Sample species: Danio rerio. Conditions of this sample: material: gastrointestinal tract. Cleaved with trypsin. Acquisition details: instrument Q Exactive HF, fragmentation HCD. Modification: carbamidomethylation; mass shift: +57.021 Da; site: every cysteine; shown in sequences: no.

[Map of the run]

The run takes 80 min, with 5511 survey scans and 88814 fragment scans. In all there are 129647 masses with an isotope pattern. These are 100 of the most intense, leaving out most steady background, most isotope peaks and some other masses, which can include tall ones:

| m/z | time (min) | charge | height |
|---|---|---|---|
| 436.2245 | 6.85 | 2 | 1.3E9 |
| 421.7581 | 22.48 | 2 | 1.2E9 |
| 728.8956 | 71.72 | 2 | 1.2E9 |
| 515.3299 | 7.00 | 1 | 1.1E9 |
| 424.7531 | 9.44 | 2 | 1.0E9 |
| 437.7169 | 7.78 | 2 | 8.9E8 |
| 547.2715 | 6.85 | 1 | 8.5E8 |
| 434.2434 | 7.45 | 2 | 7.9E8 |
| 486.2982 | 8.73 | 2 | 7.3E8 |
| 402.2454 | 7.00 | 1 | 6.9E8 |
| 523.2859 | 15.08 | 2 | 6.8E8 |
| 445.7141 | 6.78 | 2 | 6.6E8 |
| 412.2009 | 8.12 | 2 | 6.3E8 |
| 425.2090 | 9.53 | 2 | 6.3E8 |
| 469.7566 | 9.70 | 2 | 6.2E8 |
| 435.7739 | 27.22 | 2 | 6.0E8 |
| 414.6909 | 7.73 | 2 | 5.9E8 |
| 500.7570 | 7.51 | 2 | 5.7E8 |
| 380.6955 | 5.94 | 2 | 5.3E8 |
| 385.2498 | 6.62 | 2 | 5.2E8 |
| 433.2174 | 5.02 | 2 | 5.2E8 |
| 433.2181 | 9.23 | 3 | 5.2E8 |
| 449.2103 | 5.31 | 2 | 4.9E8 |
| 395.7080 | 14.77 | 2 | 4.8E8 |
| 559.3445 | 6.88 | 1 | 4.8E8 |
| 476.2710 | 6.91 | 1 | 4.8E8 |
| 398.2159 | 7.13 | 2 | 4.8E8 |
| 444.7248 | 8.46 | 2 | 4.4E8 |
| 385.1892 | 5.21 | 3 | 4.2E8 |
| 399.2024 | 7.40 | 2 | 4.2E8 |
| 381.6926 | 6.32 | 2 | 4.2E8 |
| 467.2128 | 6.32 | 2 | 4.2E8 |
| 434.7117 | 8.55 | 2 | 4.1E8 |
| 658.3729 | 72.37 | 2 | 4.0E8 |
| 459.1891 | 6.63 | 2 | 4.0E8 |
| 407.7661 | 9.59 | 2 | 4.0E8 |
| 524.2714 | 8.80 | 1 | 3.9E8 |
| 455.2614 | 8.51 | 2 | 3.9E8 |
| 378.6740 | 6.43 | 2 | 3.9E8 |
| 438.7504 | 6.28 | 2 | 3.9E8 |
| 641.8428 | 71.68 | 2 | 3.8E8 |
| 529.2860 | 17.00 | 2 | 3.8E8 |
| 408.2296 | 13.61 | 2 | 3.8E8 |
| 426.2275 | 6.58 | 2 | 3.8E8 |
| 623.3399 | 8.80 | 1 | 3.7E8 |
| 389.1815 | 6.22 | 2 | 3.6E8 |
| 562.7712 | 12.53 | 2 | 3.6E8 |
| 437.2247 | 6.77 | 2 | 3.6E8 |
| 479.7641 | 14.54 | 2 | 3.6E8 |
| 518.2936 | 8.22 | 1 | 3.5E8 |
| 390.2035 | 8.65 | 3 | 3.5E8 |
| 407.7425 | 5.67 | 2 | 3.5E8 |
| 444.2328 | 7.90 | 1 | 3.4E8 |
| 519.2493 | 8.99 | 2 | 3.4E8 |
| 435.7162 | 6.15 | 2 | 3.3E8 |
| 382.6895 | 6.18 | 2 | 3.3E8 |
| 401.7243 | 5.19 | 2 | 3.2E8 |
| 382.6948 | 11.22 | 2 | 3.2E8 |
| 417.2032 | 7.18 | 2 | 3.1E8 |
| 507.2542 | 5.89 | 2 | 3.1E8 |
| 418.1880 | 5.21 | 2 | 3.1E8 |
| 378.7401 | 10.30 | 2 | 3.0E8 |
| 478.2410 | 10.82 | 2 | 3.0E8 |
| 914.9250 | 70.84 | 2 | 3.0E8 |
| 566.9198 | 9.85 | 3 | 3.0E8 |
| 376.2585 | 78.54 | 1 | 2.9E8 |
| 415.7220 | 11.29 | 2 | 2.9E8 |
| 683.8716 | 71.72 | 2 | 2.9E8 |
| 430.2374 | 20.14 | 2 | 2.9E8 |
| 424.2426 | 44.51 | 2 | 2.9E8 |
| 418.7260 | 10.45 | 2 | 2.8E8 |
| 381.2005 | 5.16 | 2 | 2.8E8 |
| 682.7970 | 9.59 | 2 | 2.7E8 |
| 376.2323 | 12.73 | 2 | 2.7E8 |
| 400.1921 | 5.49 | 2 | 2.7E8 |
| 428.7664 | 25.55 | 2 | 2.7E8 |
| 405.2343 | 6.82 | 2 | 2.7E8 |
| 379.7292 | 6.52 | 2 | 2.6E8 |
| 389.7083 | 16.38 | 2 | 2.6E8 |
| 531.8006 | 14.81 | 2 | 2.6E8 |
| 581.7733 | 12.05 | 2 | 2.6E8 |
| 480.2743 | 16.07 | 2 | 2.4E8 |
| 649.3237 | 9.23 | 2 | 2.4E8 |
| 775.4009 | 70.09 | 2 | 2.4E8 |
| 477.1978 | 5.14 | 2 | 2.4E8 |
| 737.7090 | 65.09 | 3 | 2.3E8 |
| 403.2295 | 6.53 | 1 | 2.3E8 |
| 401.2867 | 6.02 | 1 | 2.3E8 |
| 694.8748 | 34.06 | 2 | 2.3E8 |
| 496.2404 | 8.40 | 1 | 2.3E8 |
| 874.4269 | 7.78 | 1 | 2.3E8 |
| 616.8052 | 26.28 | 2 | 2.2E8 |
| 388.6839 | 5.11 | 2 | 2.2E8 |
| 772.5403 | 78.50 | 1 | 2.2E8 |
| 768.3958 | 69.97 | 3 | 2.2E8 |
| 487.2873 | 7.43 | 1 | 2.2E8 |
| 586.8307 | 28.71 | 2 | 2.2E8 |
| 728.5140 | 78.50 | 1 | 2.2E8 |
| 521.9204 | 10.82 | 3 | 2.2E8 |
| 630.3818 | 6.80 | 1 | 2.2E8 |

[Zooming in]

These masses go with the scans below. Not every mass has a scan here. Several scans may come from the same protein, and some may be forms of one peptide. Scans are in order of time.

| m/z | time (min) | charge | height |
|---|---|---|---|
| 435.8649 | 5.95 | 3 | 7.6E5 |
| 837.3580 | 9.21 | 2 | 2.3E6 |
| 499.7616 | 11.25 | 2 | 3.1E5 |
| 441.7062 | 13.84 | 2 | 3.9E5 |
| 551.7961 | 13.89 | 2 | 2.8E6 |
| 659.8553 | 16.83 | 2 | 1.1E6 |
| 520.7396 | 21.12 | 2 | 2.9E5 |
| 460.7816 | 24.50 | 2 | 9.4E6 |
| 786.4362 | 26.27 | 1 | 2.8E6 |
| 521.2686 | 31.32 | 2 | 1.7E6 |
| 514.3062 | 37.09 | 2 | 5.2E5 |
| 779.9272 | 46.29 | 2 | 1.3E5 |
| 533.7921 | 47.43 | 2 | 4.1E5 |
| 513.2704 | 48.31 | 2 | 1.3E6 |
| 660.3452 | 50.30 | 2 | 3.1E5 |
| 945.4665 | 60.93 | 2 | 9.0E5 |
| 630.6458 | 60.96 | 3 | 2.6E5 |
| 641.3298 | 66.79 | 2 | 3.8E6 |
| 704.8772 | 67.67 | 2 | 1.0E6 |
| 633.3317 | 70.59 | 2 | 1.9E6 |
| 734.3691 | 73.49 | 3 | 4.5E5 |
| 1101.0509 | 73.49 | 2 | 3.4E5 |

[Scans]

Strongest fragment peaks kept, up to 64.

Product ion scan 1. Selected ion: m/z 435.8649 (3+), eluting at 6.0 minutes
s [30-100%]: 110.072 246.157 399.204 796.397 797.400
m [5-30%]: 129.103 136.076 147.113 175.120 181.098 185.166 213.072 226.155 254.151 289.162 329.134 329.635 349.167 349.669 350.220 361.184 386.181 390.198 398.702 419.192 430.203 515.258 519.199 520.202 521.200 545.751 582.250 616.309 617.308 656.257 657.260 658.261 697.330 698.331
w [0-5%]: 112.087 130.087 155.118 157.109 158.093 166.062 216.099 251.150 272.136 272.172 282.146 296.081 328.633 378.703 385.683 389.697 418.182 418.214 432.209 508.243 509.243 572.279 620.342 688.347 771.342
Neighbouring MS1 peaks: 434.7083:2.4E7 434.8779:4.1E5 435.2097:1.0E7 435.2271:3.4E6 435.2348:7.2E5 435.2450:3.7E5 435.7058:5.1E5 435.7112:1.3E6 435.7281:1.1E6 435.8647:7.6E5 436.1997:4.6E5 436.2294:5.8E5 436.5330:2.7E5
Putative peptide: SQHENKYEDR, probability 0.90
Fragment ions:
y1	175.120
y3	419.192
y4	582.250
y8++	545.751
b2	216.099
y1-H2O	157.109
y1-NH3	158.093
y2-H2O	272.136
H immonium	110.072
R-NH3 immonium	112.087
Y immonium	136.076

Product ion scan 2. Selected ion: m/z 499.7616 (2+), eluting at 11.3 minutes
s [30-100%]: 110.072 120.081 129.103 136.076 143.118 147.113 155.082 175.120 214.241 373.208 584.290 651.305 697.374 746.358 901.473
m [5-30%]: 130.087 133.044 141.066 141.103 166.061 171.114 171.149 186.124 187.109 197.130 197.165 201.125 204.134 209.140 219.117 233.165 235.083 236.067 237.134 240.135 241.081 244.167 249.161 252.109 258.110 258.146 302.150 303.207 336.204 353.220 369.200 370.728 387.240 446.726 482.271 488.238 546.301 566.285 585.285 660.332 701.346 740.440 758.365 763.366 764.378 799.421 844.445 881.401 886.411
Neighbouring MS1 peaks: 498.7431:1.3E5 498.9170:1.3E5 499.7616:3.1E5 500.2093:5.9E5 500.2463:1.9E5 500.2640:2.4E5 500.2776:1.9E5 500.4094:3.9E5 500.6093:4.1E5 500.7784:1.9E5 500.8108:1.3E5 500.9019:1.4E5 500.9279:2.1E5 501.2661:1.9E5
Putative peptide: PGFISQGHR, probability 0.99
Fragment ions:
y1	175.120
y3	369.200
y5	584.290
y6	697.374
y7	844.445
y8	901.473
b2	155.082
b3	302.150
y5-H2O	566.285
H immonium	110.072
F immonium	120.081

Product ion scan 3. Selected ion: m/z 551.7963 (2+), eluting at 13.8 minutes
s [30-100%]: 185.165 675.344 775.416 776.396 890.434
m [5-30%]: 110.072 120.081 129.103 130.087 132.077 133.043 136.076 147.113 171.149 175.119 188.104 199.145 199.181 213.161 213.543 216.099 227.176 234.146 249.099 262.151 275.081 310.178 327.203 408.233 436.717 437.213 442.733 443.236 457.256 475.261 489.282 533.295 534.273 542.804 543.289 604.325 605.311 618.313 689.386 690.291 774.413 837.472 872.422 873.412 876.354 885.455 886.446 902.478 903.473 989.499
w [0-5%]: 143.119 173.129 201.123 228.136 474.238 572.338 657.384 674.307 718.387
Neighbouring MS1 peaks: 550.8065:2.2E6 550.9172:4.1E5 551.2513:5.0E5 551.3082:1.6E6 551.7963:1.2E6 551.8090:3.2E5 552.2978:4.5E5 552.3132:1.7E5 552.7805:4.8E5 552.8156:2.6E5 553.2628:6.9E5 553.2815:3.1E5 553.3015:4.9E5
Putative peptide: LVNTGENLSR, probability 0.99
Fragment ions:
y1	175.119
y2	262.151
y4	489.282
y6	675.344
y7	776.396
y8	890.434
y9	989.499
b2	213.161
b3	327.203
y8-H2O	872.422
y8-NH3	873.412
y8-H2O++	436.717
y8-NH3++	437.213
b3-NH3	310.178
a2	185.165
p-NH3++	543.289
LS-CO internal	173.129
NT-CO internal	188.104
LS internal	201.123
NT internal	216.099
NL internal	228.136

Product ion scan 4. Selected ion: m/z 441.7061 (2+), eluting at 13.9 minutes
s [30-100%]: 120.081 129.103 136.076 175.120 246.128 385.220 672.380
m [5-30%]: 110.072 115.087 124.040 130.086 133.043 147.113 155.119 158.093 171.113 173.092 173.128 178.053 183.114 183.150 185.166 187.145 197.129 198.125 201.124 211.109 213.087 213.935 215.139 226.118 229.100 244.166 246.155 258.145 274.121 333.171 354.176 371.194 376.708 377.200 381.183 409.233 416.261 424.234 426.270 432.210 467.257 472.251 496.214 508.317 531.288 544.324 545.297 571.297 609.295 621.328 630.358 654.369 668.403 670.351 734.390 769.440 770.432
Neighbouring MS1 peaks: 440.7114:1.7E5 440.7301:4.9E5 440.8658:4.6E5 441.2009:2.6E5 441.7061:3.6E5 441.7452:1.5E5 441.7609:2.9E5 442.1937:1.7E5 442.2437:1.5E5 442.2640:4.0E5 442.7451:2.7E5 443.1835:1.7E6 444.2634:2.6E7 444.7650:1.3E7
Putative peptide: CILDM[Oxidation]SK, probability 0.90
Fragment ions:
y1	147.113
y3	381.183
y4	496.214
y5	609.295
b2	274.121
y1-H2O	129.103
y1-NH3	130.086
y4-CH4SO	432.210
y5-CH4SO	545.297
a1	133.043
a2	246.128

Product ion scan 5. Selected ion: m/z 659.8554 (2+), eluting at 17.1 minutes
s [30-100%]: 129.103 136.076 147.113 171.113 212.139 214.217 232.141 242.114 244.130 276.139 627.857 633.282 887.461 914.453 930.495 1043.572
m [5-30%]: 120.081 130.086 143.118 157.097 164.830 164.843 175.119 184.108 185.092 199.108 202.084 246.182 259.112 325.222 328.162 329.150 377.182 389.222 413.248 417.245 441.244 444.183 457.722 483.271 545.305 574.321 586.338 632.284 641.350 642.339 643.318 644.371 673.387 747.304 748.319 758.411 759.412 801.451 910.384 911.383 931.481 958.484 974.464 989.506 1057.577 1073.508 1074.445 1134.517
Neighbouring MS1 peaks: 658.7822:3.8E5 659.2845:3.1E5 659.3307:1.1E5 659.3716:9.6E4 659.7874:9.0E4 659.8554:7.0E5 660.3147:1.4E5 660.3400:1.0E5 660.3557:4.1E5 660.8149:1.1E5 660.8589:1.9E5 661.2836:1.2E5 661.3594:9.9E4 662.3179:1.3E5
Putative peptide: M[Oxidation]KLEQVNDVVK, probability 0.99
Fragment ions:
y1	147.113
y2	246.182
y5	574.321
y6	673.387
y7	801.451
y8	930.495
y9	1043.572
y10++	586.338
b2	276.139
b3	389.222
b8	974.464
y1-H2O	129.103
y1-NH3	130.086
b2-CH4SO	212.139
b2-NH3	259.112
b3-CH4SO	325.222
p-CH4SO++	627.857

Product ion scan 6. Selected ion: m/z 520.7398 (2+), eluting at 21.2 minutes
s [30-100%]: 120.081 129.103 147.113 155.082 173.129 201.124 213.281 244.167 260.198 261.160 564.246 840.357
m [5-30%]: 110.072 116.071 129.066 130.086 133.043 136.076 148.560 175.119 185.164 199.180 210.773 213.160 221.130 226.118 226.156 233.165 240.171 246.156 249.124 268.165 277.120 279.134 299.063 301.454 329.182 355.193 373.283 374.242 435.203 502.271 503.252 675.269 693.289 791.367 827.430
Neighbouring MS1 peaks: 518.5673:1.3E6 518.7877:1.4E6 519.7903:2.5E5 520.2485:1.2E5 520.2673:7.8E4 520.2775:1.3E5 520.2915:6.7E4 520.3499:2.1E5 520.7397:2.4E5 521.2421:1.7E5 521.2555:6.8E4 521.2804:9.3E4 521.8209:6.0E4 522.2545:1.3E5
Putative peptide: SIFEEGCAK, probability 0.99
Fragment ions:
y1	147.113
y4	435.203
y5	564.246
y6	693.289
y7	840.357
b2	201.124
y1-H2O	129.103
y1-NH3	130.086
a2	173.129
IF-CO internal	233.165
FE-CO internal	249.124
IF internal	261.160
FE internal	277.120
F immonium	120.081
C(cam) immonium	133.043

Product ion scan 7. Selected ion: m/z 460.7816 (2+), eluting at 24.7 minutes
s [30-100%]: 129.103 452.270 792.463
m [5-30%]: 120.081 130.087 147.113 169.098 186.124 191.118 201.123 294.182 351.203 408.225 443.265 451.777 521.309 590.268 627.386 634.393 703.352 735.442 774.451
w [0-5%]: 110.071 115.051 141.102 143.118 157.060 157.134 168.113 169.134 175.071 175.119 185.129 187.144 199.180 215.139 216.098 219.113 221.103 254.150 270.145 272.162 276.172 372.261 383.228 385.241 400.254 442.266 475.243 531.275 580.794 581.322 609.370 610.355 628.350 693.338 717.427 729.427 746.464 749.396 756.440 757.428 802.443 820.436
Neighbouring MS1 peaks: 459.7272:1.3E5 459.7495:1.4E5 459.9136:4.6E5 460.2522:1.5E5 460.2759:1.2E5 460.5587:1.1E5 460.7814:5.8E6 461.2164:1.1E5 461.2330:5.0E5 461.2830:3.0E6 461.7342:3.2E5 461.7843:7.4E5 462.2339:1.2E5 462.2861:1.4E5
Putative peptide: KGTLLGGFK, probability 0.99
Fragment ions:
y1	147.113
y2	294.182
y3	351.203
y4	408.225
y5	521.309
y6	634.393
y7	735.442
y8	792.463
b2	186.124
b4	400.254
b7	627.386
b8	774.451
y1-H2O	129.103
y1-NH3	130.087
y2-H2O	276.172
y7-H2O	717.427
b2-H2O	168.113
b2-NH3	169.098
b3-NH3	270.145
b4-NH3	383.228
b7-H2O	609.370
b7-NH3	610.355
b8-H2O	756.440
b8-NH3	757.428
a4	372.261
p-H2O++	451.777
p-NH3++	452.270
GG internal	115.051
TL-CO internal	187.144
TL internal	215.139
GTL-H2O internal	254.150
GTL internal	272.162
F immonium	120.081

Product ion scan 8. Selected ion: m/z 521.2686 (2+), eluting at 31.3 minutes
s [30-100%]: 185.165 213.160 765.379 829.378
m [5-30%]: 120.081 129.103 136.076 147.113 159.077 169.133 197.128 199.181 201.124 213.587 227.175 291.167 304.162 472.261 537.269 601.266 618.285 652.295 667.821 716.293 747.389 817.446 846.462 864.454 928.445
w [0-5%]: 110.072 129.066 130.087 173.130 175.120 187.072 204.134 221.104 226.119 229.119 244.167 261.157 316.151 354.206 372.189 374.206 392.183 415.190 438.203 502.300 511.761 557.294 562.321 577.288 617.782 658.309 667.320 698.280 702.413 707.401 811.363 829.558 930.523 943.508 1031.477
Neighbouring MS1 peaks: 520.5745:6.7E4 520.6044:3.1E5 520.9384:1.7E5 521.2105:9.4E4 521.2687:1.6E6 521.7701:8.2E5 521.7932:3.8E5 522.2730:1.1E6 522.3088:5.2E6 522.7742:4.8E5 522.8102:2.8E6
Putative peptide: LVLDYM[Oxidation]SGK, probability 0.99
Fragment ions:
y1	147.113
y2	204.134
y3	291.167
y4	438.203
y5	601.266
y6	716.293
y7	829.378
y7++	415.190
y8	928.445
b2	213.160
y1-H2O	129.103
y1-NH3	130.087
y4-CH4SO	374.206
y5-CH4SO	537.269
y6-CH4SO	652.295
y6-H2O	698.280
y7-CH4SO	765.379
y7-H2O	811.363
y8-CH4SO	864.454
a2	185.165
LD-CO internal	201.124
LD internal	229.119
LDY internal	392.183
Y immonium	136.076
Likely also present: VPVGLEDVSK (2+), giving b2 197.128, y5 577.288, y7 747.389, y8 846.462, y9 943.508

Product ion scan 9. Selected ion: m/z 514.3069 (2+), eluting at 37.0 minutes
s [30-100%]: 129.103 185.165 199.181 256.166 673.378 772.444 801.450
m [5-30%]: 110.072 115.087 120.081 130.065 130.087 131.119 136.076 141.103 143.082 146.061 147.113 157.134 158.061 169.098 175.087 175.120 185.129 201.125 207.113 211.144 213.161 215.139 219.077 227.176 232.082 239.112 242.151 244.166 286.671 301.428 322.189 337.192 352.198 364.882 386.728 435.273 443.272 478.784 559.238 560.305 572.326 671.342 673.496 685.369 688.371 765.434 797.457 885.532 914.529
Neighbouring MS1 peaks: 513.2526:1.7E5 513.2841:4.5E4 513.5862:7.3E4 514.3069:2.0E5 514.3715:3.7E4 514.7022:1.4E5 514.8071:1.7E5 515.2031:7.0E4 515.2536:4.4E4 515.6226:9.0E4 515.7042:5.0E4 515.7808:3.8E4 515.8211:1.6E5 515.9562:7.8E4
Putative peptide: AALVTHIFR, probability 0.99
Fragment ions:
y1	175.120
y2	322.189
y3	435.273
y4	572.326
y4++	286.671
y5	673.378
y5++	337.192
y6	772.444
y6++	386.728
y7	885.532
y7++	443.272
y8++	478.784
b2	143.082
b3	256.166
a2	115.087
AL-CO internal	157.134
AL internal	185.129
LV-CO internal	185.165
VT internal	201.125
LV internal	213.161
TH internal	239.112
THI internal	352.198
H immonium	110.072
F immonium	120.081

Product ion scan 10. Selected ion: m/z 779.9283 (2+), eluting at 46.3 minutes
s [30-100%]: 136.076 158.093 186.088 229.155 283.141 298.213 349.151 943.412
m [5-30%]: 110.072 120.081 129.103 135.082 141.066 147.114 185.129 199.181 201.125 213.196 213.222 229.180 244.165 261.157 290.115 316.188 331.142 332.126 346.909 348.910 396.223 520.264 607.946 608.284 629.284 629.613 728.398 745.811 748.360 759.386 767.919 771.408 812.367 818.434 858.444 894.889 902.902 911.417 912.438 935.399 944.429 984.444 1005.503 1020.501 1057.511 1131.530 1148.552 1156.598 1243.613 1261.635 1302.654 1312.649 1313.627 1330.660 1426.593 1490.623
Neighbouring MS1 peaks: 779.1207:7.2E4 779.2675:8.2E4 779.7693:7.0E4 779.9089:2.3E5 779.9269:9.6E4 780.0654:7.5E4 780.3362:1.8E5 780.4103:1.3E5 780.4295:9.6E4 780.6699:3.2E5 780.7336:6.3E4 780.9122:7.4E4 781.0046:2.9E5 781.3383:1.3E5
Putative peptide: ALLIQGTESLNNASK, probability 0.90
Fragment ions:
y1	147.114
y10	1020.501
y11	1148.552
y12	1261.635
b2	185.129
b3	298.213
y1-H2O	129.103
y11-NH3	1131.530
y12-H2O	1243.613
p-NH3++	771.408

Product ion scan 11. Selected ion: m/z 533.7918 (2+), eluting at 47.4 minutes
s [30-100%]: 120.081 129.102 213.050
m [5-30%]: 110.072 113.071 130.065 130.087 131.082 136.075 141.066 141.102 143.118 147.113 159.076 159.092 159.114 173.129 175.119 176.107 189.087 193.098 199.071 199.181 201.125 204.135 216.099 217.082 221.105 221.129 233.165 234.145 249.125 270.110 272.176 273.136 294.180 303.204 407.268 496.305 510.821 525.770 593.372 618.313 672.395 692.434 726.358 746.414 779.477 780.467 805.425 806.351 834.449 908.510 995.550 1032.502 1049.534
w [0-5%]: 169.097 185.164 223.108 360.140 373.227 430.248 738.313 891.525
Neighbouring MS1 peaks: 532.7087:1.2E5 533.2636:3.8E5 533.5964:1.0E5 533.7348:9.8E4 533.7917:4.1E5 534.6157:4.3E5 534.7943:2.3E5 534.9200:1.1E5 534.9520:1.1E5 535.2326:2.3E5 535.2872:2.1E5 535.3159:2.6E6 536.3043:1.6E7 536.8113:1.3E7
Putative peptide: ASESVSVLFK, probability 0.99
Fragment ions:
y1	147.113
y2	294.180
y3	407.268
y5	593.372
y6	692.434
y7	779.477
y8	908.510
y9	995.550
b2	159.076
y1-H2O	129.102
y1-NH3	130.087
b2-H2O	141.066
b3-H2O	270.110
a2	131.082
F immonium	120.081

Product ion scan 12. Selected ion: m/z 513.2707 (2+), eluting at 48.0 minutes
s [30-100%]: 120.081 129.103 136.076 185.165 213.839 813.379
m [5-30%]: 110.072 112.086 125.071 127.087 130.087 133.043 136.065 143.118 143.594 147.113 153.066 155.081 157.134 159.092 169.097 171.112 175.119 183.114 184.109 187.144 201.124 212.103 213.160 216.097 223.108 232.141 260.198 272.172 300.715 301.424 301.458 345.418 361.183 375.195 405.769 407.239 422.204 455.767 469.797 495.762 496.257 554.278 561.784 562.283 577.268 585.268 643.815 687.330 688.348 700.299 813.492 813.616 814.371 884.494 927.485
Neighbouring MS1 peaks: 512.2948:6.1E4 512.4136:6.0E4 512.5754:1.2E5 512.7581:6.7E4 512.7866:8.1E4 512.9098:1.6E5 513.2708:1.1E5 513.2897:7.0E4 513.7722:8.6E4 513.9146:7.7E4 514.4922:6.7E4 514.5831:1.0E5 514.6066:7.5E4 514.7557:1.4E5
Relative to scan 8, this peptide measures about 16.00 Da lighter. Recurring here: scan 8's b2 and y1. Moved by the same mass: that scan's y4 to 422.204, y5 to 585.268, y6 to 700.299, y7 to 813.379.
Putative peptide: LVLDYMSGK, probability 0.99
Fragment ions:
y1	147.113
y4	422.204
y5	585.268
y6	700.299
y7	813.379
b2	213.160
y1-H2O	129.103
y1-NH3	130.087
a2	185.165
Y immonium	136.076

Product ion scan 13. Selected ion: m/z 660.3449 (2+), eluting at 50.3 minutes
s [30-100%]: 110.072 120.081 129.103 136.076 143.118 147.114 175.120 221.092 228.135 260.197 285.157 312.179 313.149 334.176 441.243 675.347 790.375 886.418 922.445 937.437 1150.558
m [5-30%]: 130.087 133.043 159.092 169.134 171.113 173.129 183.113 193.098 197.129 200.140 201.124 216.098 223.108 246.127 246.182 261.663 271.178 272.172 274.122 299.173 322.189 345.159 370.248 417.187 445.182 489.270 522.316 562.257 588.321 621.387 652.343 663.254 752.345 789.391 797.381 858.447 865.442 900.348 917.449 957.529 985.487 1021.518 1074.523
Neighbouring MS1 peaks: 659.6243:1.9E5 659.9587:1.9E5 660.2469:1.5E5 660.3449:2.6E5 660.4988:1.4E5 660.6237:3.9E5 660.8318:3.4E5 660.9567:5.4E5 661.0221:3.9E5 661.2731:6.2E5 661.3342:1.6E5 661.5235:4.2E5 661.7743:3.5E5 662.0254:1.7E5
Putative peptide: GLGAVGLAAVM[Oxidation]GCK, probability 0.99
Fragment ions:
y1	147.114
y7	752.345
y9	922.445
y10	1021.518
b2	171.113
b3	228.135
b4	299.173
y1-H2O	129.103
y1-NH3	130.087
y9-CH4SO	858.447
a2	143.118
a3	200.140
a4	271.178
C(cam) immonium	133.043

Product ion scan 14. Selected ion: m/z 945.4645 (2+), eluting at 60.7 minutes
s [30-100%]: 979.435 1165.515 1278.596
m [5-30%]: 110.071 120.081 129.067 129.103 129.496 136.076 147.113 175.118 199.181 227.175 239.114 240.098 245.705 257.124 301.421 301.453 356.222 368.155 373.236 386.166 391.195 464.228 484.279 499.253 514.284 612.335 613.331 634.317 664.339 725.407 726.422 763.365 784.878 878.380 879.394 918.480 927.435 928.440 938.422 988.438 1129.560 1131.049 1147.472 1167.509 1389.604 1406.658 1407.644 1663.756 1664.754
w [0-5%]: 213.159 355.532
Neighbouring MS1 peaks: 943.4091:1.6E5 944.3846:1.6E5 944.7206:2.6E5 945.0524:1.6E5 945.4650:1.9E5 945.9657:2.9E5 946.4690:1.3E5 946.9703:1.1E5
Putative peptide: LIEQQLWTDEGSVSER, probability 0.99
Fragment ions:
y1	175.118
y3	391.195
y6	634.317
y7	763.365
y8	878.380
y9	979.435
y10	1165.515
y11	1278.596
y12	1406.658
y14	1663.756
b2	227.175
b3	356.222
b4	484.279
b5	612.335
a2	199.181
QQ internal	257.124
EQQ-H2O internal	368.155
EQQ internal	386.166
IEQQ internal	499.253
y14 13C	1664.754

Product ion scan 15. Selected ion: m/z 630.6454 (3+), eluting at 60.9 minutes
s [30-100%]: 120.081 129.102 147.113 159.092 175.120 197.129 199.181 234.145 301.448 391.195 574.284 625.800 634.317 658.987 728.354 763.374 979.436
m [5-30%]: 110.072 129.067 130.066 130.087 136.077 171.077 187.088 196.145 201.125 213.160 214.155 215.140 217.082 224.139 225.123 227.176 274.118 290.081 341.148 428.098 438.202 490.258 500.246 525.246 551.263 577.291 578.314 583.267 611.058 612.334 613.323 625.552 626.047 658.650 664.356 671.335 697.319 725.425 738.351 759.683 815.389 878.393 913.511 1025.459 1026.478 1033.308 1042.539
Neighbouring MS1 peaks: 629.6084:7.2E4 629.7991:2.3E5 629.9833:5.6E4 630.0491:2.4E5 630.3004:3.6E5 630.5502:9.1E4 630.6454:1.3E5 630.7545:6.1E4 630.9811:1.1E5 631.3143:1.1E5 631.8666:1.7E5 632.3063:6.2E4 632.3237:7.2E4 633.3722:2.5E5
The same neutral mass as scan 14, in a different charge state and at about the same time. Shared peaks include scan 14's b2, b5, y1, y3, y6, y8 and y9.
Putative peptide: LIEQQLWTDEGSVSER, probability 0.99
Fragment ions:
y1	175.120
y3	391.195
y4	490.258
y5	577.291
y6	634.317
y8	878.393
y9	979.436
y10++	583.267
b2	227.176
b5	612.334
b6	725.425
a2	199.181
W immonium	159.092

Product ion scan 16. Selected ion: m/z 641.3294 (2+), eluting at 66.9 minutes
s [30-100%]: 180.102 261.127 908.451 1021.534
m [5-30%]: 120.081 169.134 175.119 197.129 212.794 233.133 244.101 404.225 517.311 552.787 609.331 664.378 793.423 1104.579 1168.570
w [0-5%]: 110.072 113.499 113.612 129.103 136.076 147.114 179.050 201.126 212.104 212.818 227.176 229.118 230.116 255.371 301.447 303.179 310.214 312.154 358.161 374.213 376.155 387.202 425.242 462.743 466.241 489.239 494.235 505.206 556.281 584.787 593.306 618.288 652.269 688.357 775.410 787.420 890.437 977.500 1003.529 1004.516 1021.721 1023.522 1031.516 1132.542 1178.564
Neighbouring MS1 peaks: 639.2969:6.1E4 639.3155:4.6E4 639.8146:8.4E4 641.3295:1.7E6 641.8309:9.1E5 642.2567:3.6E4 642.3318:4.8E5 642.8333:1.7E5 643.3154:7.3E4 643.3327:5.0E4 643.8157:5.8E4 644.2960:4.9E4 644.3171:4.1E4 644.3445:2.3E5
Putative peptide: IM[Oxidation]LDEFITQR, probability 0.99
Fragment ions:
y1	175.119
y2	303.179
y3	404.225
y4	517.311
y5	664.378
y6	793.423
y7	908.451
y8	1021.534
y9	1168.570
y9++	584.787
b2	261.127
b3	374.213
b4	489.239
b5	618.288
y3-NH3	387.202
y6-H2O	775.410
y7-H2O	890.437
y8-H2O	1003.529
y8-NH3	1004.516
y9-CH4SO	1104.579
y9-CH4SO++	552.787
b2-CH4SO	197.129
b3-CH4SO	310.214
b4-CH4SO	425.242
a2	233.133
p-CH4SO++	609.331
TQ-H2O internal	212.104
LD internal	229.118
TQ internal	230.116
LDE internal	358.161
M[Oxidation]LD internal	376.155
F immonium	120.081

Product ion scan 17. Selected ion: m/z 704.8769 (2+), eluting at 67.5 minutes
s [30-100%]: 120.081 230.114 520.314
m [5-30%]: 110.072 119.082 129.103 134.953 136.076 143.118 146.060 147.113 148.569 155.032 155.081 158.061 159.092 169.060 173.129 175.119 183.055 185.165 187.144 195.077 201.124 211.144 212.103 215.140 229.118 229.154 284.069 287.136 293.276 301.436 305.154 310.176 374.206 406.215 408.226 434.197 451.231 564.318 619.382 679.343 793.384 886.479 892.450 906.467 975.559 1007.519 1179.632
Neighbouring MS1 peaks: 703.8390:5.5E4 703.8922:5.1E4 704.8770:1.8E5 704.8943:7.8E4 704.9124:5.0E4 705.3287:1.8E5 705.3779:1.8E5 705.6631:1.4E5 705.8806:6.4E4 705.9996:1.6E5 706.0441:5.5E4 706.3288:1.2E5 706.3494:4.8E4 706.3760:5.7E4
Putative peptide: TQGFNELVPLYK, probability 0.99
Fragment ions:
y1	147.113
y2	310.176
y4	520.314
y5	619.382
y8	975.559
b2	230.114
b3	287.136
y1-H2O	129.103
b2-H2O	212.103
PL internal	211.144
PLY internal	374.206
F immonium	120.081
Y immonium	136.076

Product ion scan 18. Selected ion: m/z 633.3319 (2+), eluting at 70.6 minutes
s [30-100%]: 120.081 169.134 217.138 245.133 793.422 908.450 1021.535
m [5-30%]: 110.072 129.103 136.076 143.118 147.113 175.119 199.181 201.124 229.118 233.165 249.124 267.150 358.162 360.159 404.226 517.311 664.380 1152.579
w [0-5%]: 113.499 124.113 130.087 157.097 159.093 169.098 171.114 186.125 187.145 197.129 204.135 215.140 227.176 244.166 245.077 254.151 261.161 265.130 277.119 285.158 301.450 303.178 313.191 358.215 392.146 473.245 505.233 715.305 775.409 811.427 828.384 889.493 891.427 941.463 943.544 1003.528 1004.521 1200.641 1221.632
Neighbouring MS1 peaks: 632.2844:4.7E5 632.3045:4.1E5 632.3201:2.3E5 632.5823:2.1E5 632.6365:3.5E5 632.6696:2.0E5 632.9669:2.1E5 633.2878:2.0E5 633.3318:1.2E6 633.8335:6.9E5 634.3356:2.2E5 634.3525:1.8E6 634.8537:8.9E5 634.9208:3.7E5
Compared with scan 16, the neutral mass is about 15.99 Da lighter. The peaks in common include scan 16's y1, y2, y3, y4, y5, y6, y7 and y8. Moved by the same mass: scan 16's b2 to 245.133, b3 to 358.215, b4 to 473.245, y9 to 1152.579.
Putative peptide: IMLDEFITQR, probability 0.99
Fragment ions:
y1	175.119
y2	303.178
y3	404.226
y4	517.311
y5	664.380
y6	793.422
y7	908.450
y8	1021.535
y9	1152.579
b2	245.133
b3	358.215
b4	473.245
y6-H2O	775.409
y7-NH3	891.427
y8-H2O	1003.528
a2	217.138
IT-CO internal	187.145
IT-H2O internal	197.129
LD-CO internal	201.124
IT internal	215.140
LD internal	229.118
FI-CO internal	233.165
DE internal	245.077
EF-CO internal	249.124
FI internal	261.161
EF internal	277.119
LDE internal	358.162
MLD internal	360.159
DEF internal	392.146
LDEF internal	505.233
F immonium	120.081

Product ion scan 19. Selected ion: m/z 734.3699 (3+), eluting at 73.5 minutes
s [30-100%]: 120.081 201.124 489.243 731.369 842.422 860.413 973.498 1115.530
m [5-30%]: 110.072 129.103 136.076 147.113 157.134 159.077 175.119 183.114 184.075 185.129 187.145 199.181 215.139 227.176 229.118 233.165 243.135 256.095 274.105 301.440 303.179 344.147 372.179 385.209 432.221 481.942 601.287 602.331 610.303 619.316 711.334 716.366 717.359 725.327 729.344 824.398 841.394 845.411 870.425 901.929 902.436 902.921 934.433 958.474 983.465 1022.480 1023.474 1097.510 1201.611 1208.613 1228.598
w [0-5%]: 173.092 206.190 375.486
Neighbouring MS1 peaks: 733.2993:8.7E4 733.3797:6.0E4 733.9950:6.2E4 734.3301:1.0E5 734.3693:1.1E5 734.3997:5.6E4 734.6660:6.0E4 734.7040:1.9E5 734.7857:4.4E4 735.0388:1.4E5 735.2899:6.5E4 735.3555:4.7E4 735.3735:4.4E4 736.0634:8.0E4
Putative peptide: IAAETDQIGTDIIEELGEQR, probability 0.99
Fragment ions:
y1	175.119
y2	303.179
y3	432.221
y4	489.243
y5	602.331
y6	731.369
y7	860.413
y8	973.498
y10	1201.611
b2	185.129
b4	385.209
b6	601.287
b7	729.344
b8	842.422
b11	1115.530
b7-H2O	711.334
b10-NH3	983.465
b11-H2O	1097.510
a2	157.134
GT internal	159.077
II-CO internal	199.181
DI-CO internal	201.124
IE-CO internal	215.139
II internal	227.176
DI internal	229.118
IE internal	243.135
GTD-H2O internal	256.095
GTD internal	274.105
IEE internal	372.179

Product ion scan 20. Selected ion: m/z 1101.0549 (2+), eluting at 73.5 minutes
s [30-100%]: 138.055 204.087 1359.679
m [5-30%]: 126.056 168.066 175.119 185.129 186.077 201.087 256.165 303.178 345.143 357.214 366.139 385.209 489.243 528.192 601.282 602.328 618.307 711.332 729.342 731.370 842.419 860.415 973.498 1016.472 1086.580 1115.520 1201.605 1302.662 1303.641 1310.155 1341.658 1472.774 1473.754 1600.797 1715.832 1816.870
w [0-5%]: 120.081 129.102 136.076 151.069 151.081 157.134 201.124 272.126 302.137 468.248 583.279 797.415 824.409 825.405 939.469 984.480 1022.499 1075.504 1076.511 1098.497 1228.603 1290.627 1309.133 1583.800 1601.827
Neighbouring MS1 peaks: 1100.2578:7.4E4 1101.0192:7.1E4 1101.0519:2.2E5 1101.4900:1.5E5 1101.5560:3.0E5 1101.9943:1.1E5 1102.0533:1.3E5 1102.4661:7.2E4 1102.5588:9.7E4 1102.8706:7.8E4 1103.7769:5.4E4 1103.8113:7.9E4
The same neutral mass as scan 19, at another charge and at about the same time. The peaks in common include scan 19's y1, y2, y4, y5, y6, y7, y8 and y10.
Putative peptide: IAAETDQIGTDIIEELGEQR, probability 0.99
Fragment ions:
y1	175.119
y2	303.178
y4	489.243
y5	602.328
y6	731.370
y7	860.415
y8	973.498
y9	1086.580
y10	1201.605
y11	1302.662
y12	1359.679
y13	1472.774
y14	1600.797
y15	1715.832
y16	1816.870
b2	185.129
b3	256.165
b4	385.209
b6	601.282
b7	729.342
b8	842.419
b11	1115.520
b12	1228.603
y12-H2O	1341.658
y14-NH3	1583.800
b5-H2O	468.248
b6-H2O	583.279
b7-H2O	711.332
b8-H2O	824.409
b8-NH3	825.405
b11-NH3	1098.497
a2	157.134
a4	357.214
AE internal	201.087
AAE internal	272.126
AET internal	302.137
TDQ internal	345.143

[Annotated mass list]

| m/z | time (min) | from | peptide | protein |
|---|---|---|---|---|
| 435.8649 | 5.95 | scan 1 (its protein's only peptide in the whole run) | SQHENKYEDR | si:dkey-14d8.6 (rests on one peptide) |
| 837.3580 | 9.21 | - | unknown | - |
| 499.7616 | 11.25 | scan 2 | PGFISQGHR | stab1 |
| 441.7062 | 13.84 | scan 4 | CILDM[Oxidation]SK | adh8b |
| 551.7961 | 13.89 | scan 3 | LVNTGENLSR | vti1b |
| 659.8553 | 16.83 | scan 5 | M[Oxidation]KLEQVNDVVK | adh8b |
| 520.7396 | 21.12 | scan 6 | SIFEEGCAK | stab1 |
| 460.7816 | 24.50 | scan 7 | KGTLLGGFK | adh8b |
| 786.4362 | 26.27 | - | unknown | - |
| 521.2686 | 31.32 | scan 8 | LVLDYM[Oxidation]SGK | adh8b |
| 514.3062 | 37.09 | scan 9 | AALVTHIFR | slc35a1 |
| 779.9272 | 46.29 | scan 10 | ALLIQGTESLNNASK | vti1b |
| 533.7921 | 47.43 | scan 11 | ASESVSVLFK | slc35a1 |
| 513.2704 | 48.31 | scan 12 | LVLDYMSGK | adh8b |
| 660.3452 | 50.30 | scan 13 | GLGAVGLAAVM[Oxidation]GCK | adh8b |
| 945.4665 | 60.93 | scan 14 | LIEQQLWTDEGSVSER | erap1b |
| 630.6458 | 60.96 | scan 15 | LIEQQLWTDEGSVSER | erap1b |
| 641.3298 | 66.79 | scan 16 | IM[Oxidation]LDEFITQR | adh8b |
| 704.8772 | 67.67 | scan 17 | TQGFNELVPLYK | erap1b |
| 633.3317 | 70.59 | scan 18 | IMLDEFITQR | adh8b |
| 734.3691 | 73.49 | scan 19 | IAAETDQIGTDIIEELGEQR | vti1b |
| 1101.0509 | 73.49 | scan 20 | IAAETDQIGTDIIEELGEQR | vti1b |

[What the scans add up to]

- Scans 2 and 6: 2 peptides of FEEL-1 (stab1, E0CZJ3). These scans cover residues 689-697 and 1527-1535 of its 2553 residues.
- Scans 3, 10, 19 and 20: 3 peptides of Vesicle transport through interaction with t-SNAREs 1B (vti1b, Q7SY45). These scans cover residues 124-138, 146-165 and 175-184 of its 225 residues.
- Scans 4, 5, 7, 8, 12, 13, 16 and 18: 6 peptides of Alcohol dehydrogenase 8b isoform X1 (adh8b, A0AC58H0Q9). These scans cover residues 201-214, 315-323, 331-360 and 370-376 of its 376 residues.
- Scans 9 and 11: 2 peptides of CMP-sialic acid transporter (slc35a1, B3DIQ6). These scans cover residues 2-11 and 73-81 of its 337 residues.
- Scans 14, 15 and 17: 2 peptides of Aminopeptidase (erap1b, A0A8M1PE71). These scans cover residues 691-702 and 727-742 of its 963 residues.